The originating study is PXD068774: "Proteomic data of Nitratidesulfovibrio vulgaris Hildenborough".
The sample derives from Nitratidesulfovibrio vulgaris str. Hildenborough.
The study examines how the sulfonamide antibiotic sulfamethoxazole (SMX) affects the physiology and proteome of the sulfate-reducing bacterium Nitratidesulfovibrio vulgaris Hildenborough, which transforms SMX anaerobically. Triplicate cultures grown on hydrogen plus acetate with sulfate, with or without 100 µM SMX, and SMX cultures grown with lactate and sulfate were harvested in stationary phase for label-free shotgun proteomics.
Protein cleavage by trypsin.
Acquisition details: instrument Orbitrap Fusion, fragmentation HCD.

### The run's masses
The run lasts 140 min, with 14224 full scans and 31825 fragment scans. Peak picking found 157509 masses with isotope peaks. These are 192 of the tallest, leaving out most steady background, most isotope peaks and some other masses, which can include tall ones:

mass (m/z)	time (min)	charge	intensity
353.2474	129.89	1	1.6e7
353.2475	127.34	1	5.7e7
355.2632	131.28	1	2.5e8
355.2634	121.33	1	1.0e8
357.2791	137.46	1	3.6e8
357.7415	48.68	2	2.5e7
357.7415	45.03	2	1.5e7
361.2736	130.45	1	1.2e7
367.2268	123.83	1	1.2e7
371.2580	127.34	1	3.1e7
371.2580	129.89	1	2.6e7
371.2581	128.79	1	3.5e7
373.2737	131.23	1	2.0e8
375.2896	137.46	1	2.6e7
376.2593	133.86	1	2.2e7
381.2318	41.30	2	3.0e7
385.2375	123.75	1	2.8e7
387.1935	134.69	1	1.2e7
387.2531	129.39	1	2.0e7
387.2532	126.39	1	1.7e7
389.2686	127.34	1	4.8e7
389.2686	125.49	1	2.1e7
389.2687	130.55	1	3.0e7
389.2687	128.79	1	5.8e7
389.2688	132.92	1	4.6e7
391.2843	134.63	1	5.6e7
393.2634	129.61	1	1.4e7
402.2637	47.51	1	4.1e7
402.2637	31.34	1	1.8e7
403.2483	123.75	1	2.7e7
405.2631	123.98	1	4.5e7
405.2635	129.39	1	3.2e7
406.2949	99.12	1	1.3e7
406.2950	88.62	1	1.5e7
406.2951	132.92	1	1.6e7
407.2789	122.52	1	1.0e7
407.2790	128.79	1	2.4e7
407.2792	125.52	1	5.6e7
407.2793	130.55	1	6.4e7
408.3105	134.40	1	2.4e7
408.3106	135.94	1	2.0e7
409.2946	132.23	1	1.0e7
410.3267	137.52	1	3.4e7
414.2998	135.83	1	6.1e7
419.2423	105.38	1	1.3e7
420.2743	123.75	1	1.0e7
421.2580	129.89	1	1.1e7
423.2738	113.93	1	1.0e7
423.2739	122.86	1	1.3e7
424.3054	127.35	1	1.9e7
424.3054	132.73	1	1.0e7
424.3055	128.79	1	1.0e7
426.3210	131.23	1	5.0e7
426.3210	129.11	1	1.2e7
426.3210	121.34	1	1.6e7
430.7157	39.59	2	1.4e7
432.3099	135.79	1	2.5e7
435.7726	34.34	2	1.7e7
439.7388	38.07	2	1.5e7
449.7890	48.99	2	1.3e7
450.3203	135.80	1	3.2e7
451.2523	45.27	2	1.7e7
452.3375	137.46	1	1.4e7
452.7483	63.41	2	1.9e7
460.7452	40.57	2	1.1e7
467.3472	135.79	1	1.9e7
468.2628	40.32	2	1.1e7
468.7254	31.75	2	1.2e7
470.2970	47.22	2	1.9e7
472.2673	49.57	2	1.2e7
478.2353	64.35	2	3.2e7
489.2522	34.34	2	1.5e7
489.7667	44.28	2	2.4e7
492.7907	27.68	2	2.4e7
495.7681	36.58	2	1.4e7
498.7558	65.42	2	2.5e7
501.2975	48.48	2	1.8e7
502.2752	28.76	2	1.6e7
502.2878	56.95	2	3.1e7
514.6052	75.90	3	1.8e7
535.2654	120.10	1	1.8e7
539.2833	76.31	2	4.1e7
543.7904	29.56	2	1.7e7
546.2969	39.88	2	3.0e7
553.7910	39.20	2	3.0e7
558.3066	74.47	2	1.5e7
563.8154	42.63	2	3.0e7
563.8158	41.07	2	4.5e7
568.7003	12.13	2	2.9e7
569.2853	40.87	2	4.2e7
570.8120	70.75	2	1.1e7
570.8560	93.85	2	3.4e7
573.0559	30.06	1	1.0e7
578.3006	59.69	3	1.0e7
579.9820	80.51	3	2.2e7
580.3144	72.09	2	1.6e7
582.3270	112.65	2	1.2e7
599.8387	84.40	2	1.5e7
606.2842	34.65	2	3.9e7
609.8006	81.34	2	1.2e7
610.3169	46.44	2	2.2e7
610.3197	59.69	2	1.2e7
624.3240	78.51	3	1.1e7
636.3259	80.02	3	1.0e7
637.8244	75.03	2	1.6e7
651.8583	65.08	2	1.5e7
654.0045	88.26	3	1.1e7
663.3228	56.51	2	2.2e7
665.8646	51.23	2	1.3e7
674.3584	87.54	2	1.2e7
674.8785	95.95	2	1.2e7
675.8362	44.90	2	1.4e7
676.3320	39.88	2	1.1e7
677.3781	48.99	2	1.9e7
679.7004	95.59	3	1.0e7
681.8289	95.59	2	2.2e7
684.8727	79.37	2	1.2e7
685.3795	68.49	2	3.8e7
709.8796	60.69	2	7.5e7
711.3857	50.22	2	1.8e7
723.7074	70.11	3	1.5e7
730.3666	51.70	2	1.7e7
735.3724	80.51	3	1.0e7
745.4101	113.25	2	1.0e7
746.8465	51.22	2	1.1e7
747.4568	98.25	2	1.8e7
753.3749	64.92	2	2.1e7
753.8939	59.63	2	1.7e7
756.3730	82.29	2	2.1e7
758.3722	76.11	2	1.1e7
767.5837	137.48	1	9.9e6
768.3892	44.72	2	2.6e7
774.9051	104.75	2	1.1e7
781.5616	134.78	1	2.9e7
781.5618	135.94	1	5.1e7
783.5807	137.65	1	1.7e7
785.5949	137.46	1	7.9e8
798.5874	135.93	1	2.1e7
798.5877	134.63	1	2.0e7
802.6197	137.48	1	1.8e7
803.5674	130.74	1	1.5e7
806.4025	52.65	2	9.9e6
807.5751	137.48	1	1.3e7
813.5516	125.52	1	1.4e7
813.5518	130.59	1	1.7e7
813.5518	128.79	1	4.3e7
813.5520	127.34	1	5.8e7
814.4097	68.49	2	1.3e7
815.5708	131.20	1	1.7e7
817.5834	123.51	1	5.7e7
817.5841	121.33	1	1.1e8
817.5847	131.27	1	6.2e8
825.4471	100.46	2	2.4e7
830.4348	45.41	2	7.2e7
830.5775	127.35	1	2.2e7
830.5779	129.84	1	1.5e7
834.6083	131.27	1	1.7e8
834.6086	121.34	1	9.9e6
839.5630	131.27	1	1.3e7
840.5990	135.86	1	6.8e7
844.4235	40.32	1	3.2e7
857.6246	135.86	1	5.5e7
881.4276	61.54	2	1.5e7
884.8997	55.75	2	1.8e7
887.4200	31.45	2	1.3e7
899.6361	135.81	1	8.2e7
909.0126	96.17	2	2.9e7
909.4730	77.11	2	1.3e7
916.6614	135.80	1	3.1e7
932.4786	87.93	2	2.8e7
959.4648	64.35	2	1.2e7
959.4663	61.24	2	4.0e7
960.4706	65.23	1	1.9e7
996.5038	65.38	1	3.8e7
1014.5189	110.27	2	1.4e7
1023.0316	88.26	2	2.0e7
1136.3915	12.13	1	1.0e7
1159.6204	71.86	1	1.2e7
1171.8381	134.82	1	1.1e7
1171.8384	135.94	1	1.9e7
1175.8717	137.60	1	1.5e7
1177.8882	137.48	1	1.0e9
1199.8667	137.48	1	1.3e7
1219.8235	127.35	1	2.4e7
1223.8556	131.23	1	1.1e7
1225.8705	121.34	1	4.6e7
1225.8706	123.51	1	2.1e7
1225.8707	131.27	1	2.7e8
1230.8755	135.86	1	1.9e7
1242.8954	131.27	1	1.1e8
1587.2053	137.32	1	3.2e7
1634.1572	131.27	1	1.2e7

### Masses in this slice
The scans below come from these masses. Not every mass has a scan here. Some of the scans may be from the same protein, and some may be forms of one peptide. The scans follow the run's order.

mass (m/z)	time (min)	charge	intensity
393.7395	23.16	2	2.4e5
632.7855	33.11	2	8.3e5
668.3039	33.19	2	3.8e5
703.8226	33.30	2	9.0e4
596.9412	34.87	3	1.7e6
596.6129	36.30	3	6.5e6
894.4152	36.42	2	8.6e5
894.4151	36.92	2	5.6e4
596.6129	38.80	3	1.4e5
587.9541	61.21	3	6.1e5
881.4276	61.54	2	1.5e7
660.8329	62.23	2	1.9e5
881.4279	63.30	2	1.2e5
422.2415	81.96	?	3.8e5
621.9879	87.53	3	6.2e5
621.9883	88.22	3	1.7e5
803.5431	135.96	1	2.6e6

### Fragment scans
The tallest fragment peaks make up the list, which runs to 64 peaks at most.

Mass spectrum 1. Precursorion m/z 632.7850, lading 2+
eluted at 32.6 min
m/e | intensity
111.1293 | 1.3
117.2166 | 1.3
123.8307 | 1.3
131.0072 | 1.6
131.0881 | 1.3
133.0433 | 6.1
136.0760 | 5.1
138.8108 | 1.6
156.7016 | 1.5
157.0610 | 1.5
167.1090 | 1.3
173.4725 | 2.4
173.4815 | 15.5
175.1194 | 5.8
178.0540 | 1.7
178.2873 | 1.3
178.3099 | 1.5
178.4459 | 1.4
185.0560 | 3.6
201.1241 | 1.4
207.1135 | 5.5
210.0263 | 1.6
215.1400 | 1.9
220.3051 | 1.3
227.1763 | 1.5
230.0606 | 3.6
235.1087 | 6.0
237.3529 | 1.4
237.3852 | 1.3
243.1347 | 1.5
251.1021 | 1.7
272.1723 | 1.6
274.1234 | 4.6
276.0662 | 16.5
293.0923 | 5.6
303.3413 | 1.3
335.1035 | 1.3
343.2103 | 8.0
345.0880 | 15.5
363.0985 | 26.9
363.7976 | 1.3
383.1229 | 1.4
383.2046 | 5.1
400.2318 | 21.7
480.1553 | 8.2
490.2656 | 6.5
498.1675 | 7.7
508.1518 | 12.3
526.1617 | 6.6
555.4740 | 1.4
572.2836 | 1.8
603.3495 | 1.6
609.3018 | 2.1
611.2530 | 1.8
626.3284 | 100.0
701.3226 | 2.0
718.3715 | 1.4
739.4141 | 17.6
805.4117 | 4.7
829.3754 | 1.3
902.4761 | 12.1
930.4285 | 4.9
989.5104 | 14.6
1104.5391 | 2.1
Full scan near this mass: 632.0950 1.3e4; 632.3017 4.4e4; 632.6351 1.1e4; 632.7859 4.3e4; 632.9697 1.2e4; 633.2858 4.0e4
Fragment ions: a1 (133.0433), immonium Y (136.0760), y1 (175.1194), int(SY) (251.1021), b2 (276.0662), a3 (335.1035), b3-H2O (345.0880), b3 (363.0985), y3-NH3 (383.2046), y3 (400.2318), a4 (498.1675), b4-H2O (508.1518), b4 (526.1617), y5-NH3 (609.3018), y5 (626.3284), y6 (739.4141), y7 (902.4761), y8 (989.5104), y9 (1104.5391)
Rank 1: C[+57.0215]DSYIPEPQR, secure
Protein: Elongation factor Tu (tuf, Q727D5)

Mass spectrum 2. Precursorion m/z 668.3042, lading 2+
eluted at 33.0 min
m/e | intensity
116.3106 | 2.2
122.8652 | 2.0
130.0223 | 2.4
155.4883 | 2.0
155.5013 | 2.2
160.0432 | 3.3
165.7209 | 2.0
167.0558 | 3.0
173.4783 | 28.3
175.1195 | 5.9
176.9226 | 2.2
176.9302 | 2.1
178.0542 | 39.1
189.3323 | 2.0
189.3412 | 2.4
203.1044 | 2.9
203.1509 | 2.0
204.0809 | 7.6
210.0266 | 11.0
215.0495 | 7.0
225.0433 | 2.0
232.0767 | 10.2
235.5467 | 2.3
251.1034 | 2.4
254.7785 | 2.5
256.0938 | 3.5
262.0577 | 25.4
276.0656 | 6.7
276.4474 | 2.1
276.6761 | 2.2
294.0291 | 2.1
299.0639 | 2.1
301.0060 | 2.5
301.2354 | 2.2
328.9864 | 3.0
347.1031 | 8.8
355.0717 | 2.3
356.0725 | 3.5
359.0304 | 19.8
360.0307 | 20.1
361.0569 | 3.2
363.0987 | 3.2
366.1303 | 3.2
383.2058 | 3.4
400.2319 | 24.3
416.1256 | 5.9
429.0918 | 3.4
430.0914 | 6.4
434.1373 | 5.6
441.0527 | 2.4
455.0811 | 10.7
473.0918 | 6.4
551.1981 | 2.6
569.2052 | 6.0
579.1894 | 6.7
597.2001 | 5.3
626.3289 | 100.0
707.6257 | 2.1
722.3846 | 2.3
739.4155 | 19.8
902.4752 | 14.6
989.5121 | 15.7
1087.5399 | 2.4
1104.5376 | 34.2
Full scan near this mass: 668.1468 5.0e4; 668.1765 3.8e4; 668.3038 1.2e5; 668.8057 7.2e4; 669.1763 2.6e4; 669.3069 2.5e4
Relative to scan 1, the neutral mass is about 71.04 Da heavier. Recurring here: that scan's y1, y3, y5, y6, y7, y8 and y9. Shifted by that mass: scan 1's b2 to 347.1031 (b3 here), b3 to 434.1373 (b4 here), b4 to 597.2001 (b5 here).
Fragment ions: y1 (175.1195), a2 (204.0809), b2 (232.0767), int(SY) (251.1034), int(C[+57.0215]D) (276.0656), b3 (347.1031), int(C[+57.0215]DS) (363.0987), int(DSY) (366.1303), y3-NH3 (383.2058), y3 (400.2319), b4-H2O (416.1256), b4 (434.1373), a5 (569.2052), b5-H2O (579.1894), b5 (597.2001), y5 (626.3289), y6-NH3 (722.3846), y6 (739.4155), y7 (902.4752), y8 (989.5121), y9 (1104.5376)
Rank 1: AC[+57.0215]DSYIPEPQR, secure
Protein: Elongation factor Tu (tuf, Q727D5)

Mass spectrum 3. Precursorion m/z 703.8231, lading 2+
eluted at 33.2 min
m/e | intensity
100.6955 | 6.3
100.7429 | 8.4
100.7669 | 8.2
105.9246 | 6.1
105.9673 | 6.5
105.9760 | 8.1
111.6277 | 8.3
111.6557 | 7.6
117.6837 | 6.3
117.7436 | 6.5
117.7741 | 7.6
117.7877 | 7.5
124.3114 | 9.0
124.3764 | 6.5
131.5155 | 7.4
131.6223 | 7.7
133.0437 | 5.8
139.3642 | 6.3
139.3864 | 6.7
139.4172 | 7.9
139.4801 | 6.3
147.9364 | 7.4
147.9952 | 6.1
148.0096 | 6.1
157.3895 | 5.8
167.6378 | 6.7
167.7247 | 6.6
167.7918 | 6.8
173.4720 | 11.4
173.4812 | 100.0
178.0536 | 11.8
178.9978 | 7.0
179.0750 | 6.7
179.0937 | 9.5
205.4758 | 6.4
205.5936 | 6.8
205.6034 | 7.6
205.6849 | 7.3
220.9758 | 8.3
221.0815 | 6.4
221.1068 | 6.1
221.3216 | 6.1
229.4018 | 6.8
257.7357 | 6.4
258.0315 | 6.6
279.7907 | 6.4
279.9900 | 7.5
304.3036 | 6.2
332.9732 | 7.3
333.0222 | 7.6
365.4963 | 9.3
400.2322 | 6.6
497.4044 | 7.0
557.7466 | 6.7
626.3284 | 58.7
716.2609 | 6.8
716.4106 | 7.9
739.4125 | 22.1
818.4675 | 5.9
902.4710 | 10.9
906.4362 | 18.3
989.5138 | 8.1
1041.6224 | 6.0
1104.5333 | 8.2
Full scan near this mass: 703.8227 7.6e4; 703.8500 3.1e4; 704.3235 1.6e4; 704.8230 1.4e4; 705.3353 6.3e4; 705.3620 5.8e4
Against scan 2, the neutral mass is about 71.04 Da heavier. The peaks in common include scan 2's y3, y5, y6, y7, y8 and y9.
Fragment ions: immonium C(cam) (133.0437), y3 (400.2322), y5 (626.3284), y6 (739.4125), y7 (902.4710), y8 (989.5138), y9 (1104.5333)
Rank 1: AAC[+57.0215]DSYIPEPQR, secure
Protein: Elongation factor Tu (tuf, Q727D5)

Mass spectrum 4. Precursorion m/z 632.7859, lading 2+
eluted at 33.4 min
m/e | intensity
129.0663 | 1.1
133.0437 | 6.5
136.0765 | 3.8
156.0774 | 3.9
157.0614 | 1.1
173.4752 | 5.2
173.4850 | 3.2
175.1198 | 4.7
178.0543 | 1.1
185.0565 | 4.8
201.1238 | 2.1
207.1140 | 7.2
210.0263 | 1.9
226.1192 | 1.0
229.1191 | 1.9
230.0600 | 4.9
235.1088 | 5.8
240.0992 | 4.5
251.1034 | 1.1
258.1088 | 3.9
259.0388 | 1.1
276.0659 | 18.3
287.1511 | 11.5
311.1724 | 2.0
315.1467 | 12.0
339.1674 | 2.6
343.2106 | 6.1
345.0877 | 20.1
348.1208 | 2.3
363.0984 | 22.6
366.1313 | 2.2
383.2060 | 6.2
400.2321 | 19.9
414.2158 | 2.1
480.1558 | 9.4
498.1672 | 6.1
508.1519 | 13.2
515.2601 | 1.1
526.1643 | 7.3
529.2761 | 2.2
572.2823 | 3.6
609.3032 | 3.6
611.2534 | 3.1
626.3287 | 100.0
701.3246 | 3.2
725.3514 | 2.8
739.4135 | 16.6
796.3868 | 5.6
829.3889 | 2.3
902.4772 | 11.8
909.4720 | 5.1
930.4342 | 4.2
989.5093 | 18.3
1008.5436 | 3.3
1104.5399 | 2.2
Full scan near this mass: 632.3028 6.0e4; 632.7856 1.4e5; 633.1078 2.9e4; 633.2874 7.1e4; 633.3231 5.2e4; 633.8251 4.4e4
Same precursor as scan 1. The peaks in common include scan 1's b4, y1, y3, y5, y6, y7, y8 and y9.
Fragment ions: a1 (133.0437), immonium Y (136.0765), y1 (175.1198), int(PQ) (226.1192), int(SY) (251.1034), b2 (276.0659), b3-H2O (345.0877), int(DSY-H2O) (348.1208), b3 (363.0984), int(DSY) (366.1313), y3-NH3 (383.2060), y3 (400.2321), a4 (498.1672), b4-H2O (508.1519), b4 (526.1643), y4 (529.2761), y5-NH3 (609.3032), y5 (626.3287), y6 (739.4135), y7 (902.4772), y8 (989.5093), y9 (1104.5399)
Rank 1: C[+57.0215]DSYIPEPQR, secure
Protein: Elongation factor Tu (tuf, Q727D5)

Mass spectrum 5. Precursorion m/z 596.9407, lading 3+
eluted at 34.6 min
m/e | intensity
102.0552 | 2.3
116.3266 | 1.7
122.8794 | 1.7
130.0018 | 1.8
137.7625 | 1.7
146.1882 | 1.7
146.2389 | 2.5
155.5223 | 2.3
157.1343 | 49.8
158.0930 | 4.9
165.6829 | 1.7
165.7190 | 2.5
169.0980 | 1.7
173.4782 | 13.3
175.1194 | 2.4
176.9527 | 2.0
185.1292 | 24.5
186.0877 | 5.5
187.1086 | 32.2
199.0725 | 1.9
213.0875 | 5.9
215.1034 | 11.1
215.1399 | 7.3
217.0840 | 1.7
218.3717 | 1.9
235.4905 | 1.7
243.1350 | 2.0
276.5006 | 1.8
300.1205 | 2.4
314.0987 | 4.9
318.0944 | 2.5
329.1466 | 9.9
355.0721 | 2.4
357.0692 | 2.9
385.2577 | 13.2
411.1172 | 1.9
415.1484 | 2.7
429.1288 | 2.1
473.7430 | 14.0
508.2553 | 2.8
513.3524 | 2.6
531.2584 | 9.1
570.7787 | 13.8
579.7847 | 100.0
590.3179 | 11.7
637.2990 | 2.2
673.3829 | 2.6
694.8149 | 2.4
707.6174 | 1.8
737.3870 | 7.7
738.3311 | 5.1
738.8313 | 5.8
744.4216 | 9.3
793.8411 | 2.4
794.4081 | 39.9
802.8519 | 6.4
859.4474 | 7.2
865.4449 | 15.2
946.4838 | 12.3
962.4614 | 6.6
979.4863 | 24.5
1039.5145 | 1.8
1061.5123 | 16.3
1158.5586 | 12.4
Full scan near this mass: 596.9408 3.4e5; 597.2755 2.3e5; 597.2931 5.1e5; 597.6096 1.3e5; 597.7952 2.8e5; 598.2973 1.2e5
Fragment ions: immonium E (102.0552), a2 (157.1343), y1-NH3 (158.0930), y1 (175.1194), b2 (185.1292), int(ES-H2O) (199.0725), int(DP) (213.0875), int(LE-CO) (215.1399), int(ES) (217.0840), int(LE) (243.1350), int(PN[+0.9840]S) (300.1205), int(SDD) (318.0944), y3 (385.2577), int(SDDP) (415.1484), y8++ (473.7430), y4 (513.3524), y9++ (531.2584), y10-H2O++ (570.7787), y10++ (579.7847), y11++ (637.2990), y5 (673.3829), y12++ (694.8149), y13++ (738.3311), y13++ isotope (738.8313), y6 (744.4216), y14-H2O++ (793.8411), y14++ (802.8519), y7 (859.4474), y8 (946.4838), y9 (1061.5123), y10 (1158.5586)
Rank 1: ALESDDPN[+0.9840]SDAC[+57.0215]KPIR, secure
Protein: Elongation factor Tu (tuf, Q727D5)

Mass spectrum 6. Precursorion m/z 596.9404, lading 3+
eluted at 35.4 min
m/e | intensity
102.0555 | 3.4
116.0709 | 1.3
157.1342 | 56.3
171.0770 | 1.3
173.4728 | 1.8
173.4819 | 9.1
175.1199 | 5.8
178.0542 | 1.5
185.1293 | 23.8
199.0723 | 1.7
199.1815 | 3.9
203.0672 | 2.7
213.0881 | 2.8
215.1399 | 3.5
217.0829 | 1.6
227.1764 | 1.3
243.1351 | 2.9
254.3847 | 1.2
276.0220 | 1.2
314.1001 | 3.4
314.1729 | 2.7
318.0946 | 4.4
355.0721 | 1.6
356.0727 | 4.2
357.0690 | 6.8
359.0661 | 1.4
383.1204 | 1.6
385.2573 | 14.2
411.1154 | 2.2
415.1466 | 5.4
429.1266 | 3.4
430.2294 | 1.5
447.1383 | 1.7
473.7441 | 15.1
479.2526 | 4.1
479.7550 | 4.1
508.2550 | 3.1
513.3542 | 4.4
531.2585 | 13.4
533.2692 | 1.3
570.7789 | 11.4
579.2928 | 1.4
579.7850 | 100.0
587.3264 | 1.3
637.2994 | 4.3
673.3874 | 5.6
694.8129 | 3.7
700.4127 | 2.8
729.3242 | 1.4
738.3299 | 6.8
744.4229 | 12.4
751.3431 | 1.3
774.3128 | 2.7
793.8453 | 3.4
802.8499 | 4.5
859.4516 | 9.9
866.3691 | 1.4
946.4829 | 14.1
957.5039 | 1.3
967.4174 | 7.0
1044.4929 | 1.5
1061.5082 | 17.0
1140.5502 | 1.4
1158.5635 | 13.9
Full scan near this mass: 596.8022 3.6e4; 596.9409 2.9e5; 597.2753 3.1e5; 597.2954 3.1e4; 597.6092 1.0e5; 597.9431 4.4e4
The same precursor as scan 5. Recurring here: scan 5's y9, y9++, y10, y10++, y11++, y12++, y13++ and y14++.
Fragment ions: immonium E (102.0555), a2 (157.1342), y1 (175.1199), b2 (185.1293), int(ES-H2O) (199.0723), int(SD) (203.0672), int(DP) (213.0881), int(LE-CO) (215.1399), int(ES) (217.0829), int(LE) (243.1351), b3 (314.1729), int(SDD) (318.0946), y3 (385.2573), int(SDDP) (415.1466), y7++ (430.2294), int(ESDD) (447.1383), y8++ (473.7441), y4 (513.3542), y9++ (531.2585), y10-H2O++ (570.7789), y10++ (579.7850), y11++ (637.2994), y5 (673.3874), y12++ (694.8129), y13-H2O++ (729.3242), y13++ (738.3299), y6 (744.4229), y14-H2O++ (793.8453), y14++ (802.8499), y7 (859.4516), y8 (946.4829), y9-NH3 (1044.4929), y9 (1061.5082), y10-H2O (1140.5502), y10 (1158.5635)
Rank 1: ALESDDPN[+0.9840]SDAC[+57.0215]KPIR, secure
Protein: Elongation factor Tu (tuf, Q727D5)

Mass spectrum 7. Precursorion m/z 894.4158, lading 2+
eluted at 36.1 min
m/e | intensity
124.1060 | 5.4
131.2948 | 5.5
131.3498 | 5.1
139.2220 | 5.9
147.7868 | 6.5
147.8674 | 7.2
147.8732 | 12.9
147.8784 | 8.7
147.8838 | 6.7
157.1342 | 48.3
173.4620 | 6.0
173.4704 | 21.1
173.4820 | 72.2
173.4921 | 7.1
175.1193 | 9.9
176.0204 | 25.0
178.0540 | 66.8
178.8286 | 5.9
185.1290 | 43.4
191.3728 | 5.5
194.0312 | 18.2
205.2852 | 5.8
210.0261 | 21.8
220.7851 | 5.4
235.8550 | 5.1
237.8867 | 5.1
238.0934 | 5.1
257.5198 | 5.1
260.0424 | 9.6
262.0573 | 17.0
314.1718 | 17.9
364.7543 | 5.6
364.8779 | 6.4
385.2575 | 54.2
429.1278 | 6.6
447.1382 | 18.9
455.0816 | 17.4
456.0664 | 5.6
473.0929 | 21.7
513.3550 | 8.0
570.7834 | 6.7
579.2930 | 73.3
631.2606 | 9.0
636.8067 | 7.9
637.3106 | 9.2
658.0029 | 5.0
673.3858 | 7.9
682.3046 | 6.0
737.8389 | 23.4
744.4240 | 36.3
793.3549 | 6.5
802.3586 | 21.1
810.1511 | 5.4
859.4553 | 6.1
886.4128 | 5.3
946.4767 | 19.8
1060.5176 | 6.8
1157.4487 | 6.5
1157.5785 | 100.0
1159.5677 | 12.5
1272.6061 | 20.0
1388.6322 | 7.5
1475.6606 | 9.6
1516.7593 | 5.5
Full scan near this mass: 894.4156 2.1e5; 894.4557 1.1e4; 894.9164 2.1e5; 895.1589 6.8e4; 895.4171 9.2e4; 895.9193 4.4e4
Relative to scan 6, the neutral mass is about 0.98 Da lighter. Shared peaks include scan 6's b3, y1, y3, y4, y5, y6, y7 and y8. Shifted by that mass, divided by the ion's charge: scan 6's y9 to 1060.5176, y10 to 1157.5785, y10++ to 579.2930, y11++ to 636.8067, y13++ to 737.8389.
Fragment ions: a2 (157.1342), y1 (175.1193), b2 (185.1290), b3 (314.1718), y3 (385.2575), int(ESDD) (447.1382), y4 (513.3550), y10-NH3++ (570.7834), y10++ (579.2930), b6 (631.2606), y11++ (636.8067), y11++ isotope (637.3106), y5 (673.3858), y13++ (737.8389), y6 (744.4240), y14-H2O++ (793.3549), y14++ (802.3586), y7 (859.4553), y8 (946.4767), y9 (1060.5176), y10 (1157.5785), y11 (1272.6061)
Rank 1: ALESDDPNSDAC[+57.0215]KPIR, secure
Protein: Elongation factor Tu (tuf, Q727D5)

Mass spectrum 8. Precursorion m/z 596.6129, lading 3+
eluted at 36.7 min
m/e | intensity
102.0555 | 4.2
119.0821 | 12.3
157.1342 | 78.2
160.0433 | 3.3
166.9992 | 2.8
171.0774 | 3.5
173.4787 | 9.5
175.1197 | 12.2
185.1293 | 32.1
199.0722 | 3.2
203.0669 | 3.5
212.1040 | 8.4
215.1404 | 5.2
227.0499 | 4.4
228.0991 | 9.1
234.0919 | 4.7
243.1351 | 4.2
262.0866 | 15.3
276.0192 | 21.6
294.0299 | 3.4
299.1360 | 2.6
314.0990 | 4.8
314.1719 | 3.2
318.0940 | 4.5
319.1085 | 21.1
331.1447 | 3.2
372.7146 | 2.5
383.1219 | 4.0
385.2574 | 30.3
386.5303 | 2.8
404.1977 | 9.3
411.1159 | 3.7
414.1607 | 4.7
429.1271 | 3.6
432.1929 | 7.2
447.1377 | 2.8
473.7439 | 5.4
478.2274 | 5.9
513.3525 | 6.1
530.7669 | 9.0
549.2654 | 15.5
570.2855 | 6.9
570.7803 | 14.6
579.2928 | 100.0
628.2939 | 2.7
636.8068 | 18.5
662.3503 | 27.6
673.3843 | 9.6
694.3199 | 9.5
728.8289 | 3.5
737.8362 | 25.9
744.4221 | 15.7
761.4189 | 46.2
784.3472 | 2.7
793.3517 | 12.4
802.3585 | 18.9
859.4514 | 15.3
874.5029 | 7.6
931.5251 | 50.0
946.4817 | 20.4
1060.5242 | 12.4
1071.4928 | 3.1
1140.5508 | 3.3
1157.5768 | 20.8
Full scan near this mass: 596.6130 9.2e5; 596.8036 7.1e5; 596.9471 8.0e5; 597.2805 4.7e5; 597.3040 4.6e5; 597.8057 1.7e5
Same neutral mass as scan 7, in a different charge state. The peaks in common include scan 7's y7, y8, y9, y10, y10++, y11++, y13++ and y14++.
Fragment ions: immonium E (102.0555), a2 (157.1342), y1 (175.1197), b2 (185.1293), int(SD) (203.0669), int(PN) (212.1040), int(LE-CO) (215.1404), int(LE) (243.1351), int(PNS) (299.1360), b3 (314.1719), int(SDD) (318.0940), y6++ (372.7146), y3 (385.2574), int(DPNS) (414.1607), int(ESDD) (447.1377), y8++ (473.7439), y4 (513.3525), y9++ (530.7669), y10-H2O++ (570.2855), y10-NH3++ (570.7803), y10++ (579.2928), y11-NH3++ (628.2939), y11++ (636.8068), y5 (673.3843), y12++ (694.3199), y13-H2O++ (728.8289), y13++ (737.8362), y6 (744.4221), y14-H2O++ (793.3517), y14++ (802.3585), y7 (859.4514), y8 (946.4817), y9 (1060.5242), y10-NH3 (1140.5508), y10 (1157.5768)
Rank 1: ALESDDPNSDAC[+57.0215]KPIR, secure
Protein: Elongation factor Tu (tuf, Q727D5)
Another precursor seems to contribute: TC[+57.0215]GIVLATSDR [z=2] - b2 (262.0866), b3 (319.1085), b4 (432.1929), y4 (478.2274), y5 (549.2654), y6 (662.3503), y7 (761.4189), y8 (874.5029), y9 (931.5251)

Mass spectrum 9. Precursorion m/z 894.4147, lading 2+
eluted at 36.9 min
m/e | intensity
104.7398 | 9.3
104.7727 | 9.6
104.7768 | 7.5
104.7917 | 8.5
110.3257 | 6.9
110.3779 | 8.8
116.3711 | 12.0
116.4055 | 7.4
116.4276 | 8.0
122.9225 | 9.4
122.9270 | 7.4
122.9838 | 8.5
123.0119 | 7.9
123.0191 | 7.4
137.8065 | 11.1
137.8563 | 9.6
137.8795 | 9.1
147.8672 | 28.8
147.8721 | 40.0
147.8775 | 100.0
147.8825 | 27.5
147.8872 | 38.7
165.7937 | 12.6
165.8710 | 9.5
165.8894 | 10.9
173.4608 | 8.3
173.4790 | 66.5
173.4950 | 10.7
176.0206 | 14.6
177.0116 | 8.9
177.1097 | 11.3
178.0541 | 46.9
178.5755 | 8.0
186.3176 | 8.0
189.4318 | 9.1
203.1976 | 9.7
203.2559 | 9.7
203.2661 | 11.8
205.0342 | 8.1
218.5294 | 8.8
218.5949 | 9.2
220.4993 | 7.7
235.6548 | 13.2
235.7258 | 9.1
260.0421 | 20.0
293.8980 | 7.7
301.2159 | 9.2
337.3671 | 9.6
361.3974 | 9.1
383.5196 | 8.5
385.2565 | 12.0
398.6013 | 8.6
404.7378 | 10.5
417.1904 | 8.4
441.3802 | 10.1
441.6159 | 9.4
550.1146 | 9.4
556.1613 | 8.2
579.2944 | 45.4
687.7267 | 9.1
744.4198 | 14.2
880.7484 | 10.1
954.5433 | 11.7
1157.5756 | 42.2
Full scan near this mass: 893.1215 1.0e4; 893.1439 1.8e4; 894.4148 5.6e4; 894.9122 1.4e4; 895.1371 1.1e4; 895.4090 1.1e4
Same neutral mass as scan 8, in a different charge state and at about the same time. Shared peaks include that scan's y3, y6, y10 and y10++.
Fragment ions: y3 (385.2565), y10++ (579.2944), y6 (744.4198), y10 (1157.5756)
Rank 1: ALESDDPNSDAC[+57.0215]KPIR, uncertain
Protein: Elongation factor Tu (tuf, Q727D5), if the peptide is right

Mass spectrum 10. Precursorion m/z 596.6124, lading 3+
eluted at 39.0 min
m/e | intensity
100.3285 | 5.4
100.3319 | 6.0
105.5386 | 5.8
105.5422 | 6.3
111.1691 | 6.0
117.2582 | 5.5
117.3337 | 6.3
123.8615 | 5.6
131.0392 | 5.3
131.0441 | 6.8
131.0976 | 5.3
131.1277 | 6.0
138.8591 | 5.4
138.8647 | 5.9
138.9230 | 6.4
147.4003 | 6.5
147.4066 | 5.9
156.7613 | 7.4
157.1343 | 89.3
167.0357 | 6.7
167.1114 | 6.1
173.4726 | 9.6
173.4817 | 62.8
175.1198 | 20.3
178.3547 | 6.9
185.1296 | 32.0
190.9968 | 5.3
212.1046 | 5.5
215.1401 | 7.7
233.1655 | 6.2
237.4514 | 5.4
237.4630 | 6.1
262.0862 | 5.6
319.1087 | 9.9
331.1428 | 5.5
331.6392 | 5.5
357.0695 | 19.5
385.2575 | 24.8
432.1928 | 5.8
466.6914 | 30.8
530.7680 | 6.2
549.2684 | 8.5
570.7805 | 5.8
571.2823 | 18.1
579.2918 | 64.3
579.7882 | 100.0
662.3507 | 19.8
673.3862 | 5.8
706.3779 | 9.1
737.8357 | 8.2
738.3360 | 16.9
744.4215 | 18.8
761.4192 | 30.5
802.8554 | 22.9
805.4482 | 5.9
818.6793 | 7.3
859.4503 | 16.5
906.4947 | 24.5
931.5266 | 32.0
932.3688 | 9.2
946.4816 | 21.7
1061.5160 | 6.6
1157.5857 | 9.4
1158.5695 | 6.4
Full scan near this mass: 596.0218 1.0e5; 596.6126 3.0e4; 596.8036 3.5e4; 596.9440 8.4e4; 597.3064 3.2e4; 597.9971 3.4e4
Same precursor as scan 8, but 2 min later. Recurring here: scan 8's y5, y6, y7, y8, y9++, y10, y10++ and y13++.
Fragment ions: a2 (157.1343), y1 (175.1198), b2 (185.1296), y3 (385.2575), y9++ (530.7680), y10-NH3++ (570.7805), y10++ (579.2918), y5 (673.3862), y13++ (737.8357), y6 (744.4215), y7 (859.4503), y8 (946.4816), y10 (1157.5857)
Rank 1: ALESDDPNSDAC[+57.0215]KPIR, secure
Protein: Elongation factor Tu (tuf, Q727D5)
Another precursor seems to contribute: TC[+57.0215]GIVLATSDR [z=2] - b2 (262.0862), b3 (319.1087), b4 (432.1928), y5 (549.2684), y6 (662.3507), y7 (761.4192), y9 (931.5266)

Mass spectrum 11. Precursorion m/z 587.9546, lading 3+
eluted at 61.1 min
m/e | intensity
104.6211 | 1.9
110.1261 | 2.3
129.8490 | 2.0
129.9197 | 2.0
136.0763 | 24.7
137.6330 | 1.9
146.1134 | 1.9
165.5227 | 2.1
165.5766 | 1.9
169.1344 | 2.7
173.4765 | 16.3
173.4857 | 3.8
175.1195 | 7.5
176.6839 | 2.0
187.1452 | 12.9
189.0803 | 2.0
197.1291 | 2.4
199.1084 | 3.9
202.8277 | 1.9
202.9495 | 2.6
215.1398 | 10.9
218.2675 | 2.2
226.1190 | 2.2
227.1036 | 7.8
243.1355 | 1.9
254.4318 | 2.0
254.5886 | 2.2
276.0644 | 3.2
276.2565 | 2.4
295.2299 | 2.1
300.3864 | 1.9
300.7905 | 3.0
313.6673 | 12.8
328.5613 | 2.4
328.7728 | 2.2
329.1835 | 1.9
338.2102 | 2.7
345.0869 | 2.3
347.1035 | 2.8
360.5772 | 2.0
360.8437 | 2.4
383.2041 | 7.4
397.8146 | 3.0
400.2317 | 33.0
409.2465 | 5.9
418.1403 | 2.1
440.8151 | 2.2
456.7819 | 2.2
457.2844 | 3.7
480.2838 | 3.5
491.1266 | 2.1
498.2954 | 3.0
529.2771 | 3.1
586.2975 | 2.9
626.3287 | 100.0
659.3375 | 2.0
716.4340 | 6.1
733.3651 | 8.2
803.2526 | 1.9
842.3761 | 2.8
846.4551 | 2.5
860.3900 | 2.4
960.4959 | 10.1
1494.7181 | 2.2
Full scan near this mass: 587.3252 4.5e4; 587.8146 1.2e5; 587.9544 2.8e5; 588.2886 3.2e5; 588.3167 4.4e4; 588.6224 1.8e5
Relative to scan 2, this peptide measures about 426.25 Da heavier. The peaks in common include scan 2's y1, y3 and y5. Shifted by that mass: scan 2's b4 to 860.3900 (b8 here).
Fragment ions: immonium Y (136.0763), y1 (175.1195), int(PE-CO) (199.1084), a2 (215.1398), int(PQ) (226.1190), int(PE) (227.1036), b2 (243.1355), int(C[+57.0215]D) (276.0644), y5++ (313.6673), b3-H2O (338.2102), int(AC[+57.0215]D) (347.1035), y3-NH3 (383.2041), y3 (400.2317), b4-H2O (409.2465), int(AAC[+57.0215]D) (418.1403), b5-H2O (480.2838), b5 (498.2954), y4 (529.2771), y5 (626.3287), b8-H2O (842.3761), b8 (860.3900)
Rank 1: ELLAAC[+57.0215]DSYIPEPQR, secure
Protein: Elongation factor Tu (tuf, Q727D5)
Another precursor seems to contribute: TLNLFNAPER [z=2] - b3 (329.1835), y5 (586.2975), y6 (733.3651), y7 (846.4551), y8 (960.4959)

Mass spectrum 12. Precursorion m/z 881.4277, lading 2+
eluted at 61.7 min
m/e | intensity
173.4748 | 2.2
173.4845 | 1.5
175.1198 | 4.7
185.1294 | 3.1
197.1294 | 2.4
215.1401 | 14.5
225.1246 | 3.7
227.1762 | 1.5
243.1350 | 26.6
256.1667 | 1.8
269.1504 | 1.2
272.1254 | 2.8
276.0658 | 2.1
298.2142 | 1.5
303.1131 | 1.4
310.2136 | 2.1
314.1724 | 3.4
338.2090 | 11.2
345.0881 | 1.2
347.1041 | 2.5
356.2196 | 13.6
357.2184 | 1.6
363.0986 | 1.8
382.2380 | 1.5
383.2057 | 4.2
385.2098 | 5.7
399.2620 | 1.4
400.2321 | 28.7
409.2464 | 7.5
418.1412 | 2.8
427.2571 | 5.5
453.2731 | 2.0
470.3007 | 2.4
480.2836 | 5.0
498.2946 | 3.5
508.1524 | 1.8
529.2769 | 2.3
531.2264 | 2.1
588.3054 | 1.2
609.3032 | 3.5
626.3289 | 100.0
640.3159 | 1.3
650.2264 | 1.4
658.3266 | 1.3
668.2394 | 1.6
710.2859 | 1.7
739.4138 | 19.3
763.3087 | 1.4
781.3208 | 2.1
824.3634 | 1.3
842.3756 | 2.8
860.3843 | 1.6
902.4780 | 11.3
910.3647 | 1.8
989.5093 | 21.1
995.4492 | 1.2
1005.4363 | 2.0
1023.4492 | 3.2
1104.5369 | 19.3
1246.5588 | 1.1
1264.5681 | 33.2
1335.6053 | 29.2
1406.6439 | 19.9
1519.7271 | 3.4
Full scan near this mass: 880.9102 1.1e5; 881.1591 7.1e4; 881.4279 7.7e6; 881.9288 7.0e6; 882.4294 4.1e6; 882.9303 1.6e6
The same neutral mass as scan 11, at another charge. Shared peaks include that scan's b2, b5, b8, y1, y3, y4 and y5.
Fragment ions: y1 (175.1198), int(LA) (185.1294), a2 (215.1401), b2-H2O (225.1246), int(LL) (227.1762), b2 (243.1350), int(LAA) (256.1667), int(C[+57.0215]D) (276.0658), int(LLA) (298.2142), int(AAC[+57.0215]) (303.1131), b3-H2O (338.2090), int(C[+57.0215]DS-H2O) (345.0881), int(AC[+57.0215]D) (347.1041), b3 (356.2196), int(C[+57.0215]DS) (363.0986), y3-NH3 (383.2057), a4 (399.2620), y3 (400.2321), b4-H2O (409.2464), int(AAC[+57.0215]D) (418.1412), b4 (427.2571), a5 (470.3007), b5-H2O (480.2836), b5 (498.2946), y4 (529.2769), y5-NH3 (609.3032), y5 (626.3289), b6-H2O (640.3159), b6 (658.3266), y6 (739.4138), b8-H2O (842.3756), b8 (860.3843), y7 (902.4780), y8 (989.5093), a9 (995.4492), b9-H2O (1005.4363), b9 (1023.4492), y9 (1104.5369), y10-H2O (1246.5588), y10 (1264.5681), y11 (1335.6053), y12 (1406.6439), y13 (1519.7271)
Rank 1: ELLAAC[+57.0215]DSYIPEPQR, secure
Protein: Elongation factor Tu (tuf, Q727D5)

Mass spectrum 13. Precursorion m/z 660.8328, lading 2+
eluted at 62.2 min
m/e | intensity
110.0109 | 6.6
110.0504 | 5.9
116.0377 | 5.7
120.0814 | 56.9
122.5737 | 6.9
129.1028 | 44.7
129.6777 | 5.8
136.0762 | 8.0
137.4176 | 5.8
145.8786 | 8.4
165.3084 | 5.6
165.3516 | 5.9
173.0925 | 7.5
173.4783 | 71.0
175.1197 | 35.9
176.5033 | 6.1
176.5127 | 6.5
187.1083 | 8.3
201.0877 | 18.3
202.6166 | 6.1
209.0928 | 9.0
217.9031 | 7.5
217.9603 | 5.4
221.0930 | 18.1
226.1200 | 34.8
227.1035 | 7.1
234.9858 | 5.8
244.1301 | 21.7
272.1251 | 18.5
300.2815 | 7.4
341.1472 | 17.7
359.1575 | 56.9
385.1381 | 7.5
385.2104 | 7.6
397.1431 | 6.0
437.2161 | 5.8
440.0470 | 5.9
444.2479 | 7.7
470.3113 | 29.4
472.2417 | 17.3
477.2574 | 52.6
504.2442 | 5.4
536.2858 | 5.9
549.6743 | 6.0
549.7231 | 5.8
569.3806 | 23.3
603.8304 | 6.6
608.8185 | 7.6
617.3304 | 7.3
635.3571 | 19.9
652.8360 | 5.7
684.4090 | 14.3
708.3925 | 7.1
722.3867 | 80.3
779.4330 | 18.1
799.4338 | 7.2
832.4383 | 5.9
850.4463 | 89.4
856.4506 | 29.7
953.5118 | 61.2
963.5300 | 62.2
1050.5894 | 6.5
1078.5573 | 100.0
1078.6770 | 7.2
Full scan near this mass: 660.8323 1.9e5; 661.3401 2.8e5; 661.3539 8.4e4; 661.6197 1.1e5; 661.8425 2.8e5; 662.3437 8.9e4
Fragment ions: immonium F (120.0814), immonium Y (136.0762), y1 (175.1197), b2 (221.0930), int(PGDD) (385.1381), y4 (470.3113), y9++ (477.2574), y5 (569.3806), y6 (684.4090), y7 (799.4338), y8 (856.4506), y9 (953.5118)
Rank 1: YGFPGDDVPVVR, secure
Protein: Elongation factor Tu (tuf, Q727D5)

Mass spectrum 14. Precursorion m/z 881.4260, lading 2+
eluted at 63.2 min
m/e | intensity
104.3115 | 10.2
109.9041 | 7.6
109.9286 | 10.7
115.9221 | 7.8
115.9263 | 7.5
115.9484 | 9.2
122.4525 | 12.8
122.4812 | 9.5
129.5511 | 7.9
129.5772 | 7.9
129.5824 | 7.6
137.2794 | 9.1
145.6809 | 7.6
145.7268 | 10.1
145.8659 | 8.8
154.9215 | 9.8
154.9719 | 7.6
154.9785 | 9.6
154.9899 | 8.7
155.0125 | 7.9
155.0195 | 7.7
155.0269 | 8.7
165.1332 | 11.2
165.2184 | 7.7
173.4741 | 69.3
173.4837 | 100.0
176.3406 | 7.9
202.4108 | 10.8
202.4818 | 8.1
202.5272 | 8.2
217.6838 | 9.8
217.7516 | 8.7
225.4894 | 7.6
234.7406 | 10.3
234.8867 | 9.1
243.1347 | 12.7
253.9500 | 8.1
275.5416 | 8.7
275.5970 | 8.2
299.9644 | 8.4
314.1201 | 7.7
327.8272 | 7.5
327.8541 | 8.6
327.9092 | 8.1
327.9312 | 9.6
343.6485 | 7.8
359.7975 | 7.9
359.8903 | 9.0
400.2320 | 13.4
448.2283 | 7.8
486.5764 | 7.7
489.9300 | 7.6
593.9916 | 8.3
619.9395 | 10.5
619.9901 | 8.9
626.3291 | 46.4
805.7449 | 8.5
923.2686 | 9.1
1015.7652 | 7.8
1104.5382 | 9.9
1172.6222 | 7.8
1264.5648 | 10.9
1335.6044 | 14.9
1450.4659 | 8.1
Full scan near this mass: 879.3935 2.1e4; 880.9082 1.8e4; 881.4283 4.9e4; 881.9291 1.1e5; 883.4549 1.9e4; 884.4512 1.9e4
The same precursor as scan 12, but 2 min later. The peaks in common include scan 12's b2, y3, y5, y9, y10 and y11.
Fragment ions: b2 (243.1347), y3 (400.2320), y5 (626.3291), y9 (1104.5382), y10 (1264.5648), y11 (1335.6044)
Rank 1: ELLAAC[+57.0215]DSYIPEPQR, probable
Protein: Elongation factor Tu (tuf, Q727D5)

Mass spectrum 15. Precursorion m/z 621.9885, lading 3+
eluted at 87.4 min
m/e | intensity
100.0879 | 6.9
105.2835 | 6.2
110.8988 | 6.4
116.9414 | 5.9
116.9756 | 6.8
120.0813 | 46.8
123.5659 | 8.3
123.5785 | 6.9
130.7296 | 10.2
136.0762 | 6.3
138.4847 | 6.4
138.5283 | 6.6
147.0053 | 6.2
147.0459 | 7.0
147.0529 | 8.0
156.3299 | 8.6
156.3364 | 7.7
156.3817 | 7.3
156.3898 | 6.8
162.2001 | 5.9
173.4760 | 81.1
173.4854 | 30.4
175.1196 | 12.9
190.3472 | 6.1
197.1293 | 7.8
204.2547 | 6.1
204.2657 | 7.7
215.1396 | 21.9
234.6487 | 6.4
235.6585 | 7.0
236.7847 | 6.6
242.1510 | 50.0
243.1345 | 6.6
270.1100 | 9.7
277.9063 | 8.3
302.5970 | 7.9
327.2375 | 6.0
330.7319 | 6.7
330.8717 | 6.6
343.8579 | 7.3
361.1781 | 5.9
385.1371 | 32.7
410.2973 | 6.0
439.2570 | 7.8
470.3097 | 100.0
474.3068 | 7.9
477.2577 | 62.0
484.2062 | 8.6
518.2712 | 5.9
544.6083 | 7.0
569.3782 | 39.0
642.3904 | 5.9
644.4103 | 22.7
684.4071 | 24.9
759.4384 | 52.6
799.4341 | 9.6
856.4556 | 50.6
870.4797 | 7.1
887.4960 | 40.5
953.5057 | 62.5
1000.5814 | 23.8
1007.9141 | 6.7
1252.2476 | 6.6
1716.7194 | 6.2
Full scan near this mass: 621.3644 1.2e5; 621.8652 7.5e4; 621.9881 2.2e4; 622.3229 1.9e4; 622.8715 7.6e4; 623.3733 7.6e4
Relative to scan 13, this peptide measures about 543.29 Da heavier. Recurring here: that scan's y1, y4, y5, y6, y7, y8, y9 and y9++.
Fragment ions: immonium F (120.0813), immonium Y (136.0762), y1 (175.1196), int(VP) (197.1293), a2 (215.1396), y4++ (235.6585), b2 (243.1345), int(PGD) (270.1100), int(PGDD) (385.1371), b4-H2O (439.2570), y4 (470.3097), y9++ (477.2577), int(PGDDV) (484.2062), y5 (569.3782), y6 (684.4071), y7 (799.4341), y8 (856.4556), y9 (953.5057)
Rank 1: ELLTSYGFPGDDVPVVR, secure
Protein: Elongation factor Tu (tuf, Q727D5)
Another precursor seems to contribute: GAILQDAVSLVR [z=2] - b3 (242.1510), y4 (474.3068), y6 (644.4103), y7 (759.4384), y8 (887.4960), y9 (1000.5814)

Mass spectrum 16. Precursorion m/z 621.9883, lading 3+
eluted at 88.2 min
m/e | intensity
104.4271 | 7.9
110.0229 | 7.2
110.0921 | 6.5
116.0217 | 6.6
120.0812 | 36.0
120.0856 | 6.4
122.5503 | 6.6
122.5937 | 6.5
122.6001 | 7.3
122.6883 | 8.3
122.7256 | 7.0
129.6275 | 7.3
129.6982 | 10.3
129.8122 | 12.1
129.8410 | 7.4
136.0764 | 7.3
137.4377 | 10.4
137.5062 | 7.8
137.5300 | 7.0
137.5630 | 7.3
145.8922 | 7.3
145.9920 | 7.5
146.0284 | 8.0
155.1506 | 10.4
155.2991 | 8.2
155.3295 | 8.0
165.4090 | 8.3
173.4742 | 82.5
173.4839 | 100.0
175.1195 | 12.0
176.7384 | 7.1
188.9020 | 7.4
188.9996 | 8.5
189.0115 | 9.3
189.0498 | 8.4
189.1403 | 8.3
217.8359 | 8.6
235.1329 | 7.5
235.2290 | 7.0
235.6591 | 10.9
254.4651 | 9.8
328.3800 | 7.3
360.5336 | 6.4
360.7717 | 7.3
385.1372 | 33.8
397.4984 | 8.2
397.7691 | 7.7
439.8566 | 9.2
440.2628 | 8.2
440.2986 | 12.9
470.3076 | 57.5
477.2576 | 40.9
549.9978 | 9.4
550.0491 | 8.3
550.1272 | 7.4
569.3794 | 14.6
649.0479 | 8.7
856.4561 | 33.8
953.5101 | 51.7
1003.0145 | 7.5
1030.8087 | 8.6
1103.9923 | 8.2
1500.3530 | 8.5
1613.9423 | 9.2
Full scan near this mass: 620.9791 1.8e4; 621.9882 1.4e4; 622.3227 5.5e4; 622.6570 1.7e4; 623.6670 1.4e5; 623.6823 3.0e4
Same precursor as scan 15. The peaks in common include scan 15's y1, y4, y4++, y5, y8, y9 and y9++.
Fragment ions: immonium F (120.0812), immonium Y (136.0764), y1 (175.1195), y4++ (235.6591), int(PGDD) (385.1372), y4 (470.3076), y9++ (477.2576), y5 (569.3794), y8 (856.4561), y9 (953.5101)
Rank 1: ELLTSYGFPGDDVPVVR, probable
Protein: Elongation factor Tu (tuf, Q727D5)

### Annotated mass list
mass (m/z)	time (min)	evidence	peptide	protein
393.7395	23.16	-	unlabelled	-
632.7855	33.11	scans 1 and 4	C[+57.0215]DSYIPEPQR	tuf
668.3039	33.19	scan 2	AC[+57.0215]DSYIPEPQR	tuf
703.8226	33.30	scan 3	AAC[+57.0215]DSYIPEPQR	tuf
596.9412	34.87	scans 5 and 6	ALESDDPN[+0.9840]SDAC[+57.0215]KPIR	tuf
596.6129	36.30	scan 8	ALESDDPNSDAC[+57.0215]KPIR	tuf
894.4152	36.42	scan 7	ALESDDPNSDAC[+57.0215]KPIR	tuf
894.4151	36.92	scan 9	ALESDDPNSDAC[+57.0215]KPIR (uncertain)	tuf, if the peptide is right
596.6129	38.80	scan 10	ALESDDPNSDAC[+57.0215]KPIR	tuf
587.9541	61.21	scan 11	ELLAAC[+57.0215]DSYIPEPQR	tuf
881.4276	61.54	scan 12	ELLAAC[+57.0215]DSYIPEPQR	tuf
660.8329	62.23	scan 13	YGFPGDDVPVVR	tuf
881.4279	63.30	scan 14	ELLAAC[+57.0215]DSYIPEPQR	tuf
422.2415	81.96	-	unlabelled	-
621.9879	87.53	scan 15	ELLTSYGFPGDDVPVVR	tuf
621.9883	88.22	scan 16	ELLTSYGFPGDDVPVVR	tuf
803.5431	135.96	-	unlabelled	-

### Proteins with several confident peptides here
- Scans 1, 2, 3, 4, 5, 6, 7, 8, 10, 11, 12, 13, 14, 15 and 16: 7 peptides of Elongation factor Tu (tuf, Q727D5). These scans cover residues 156-172 and 178-208 of its 397 residues. Scan 9 may belong here too.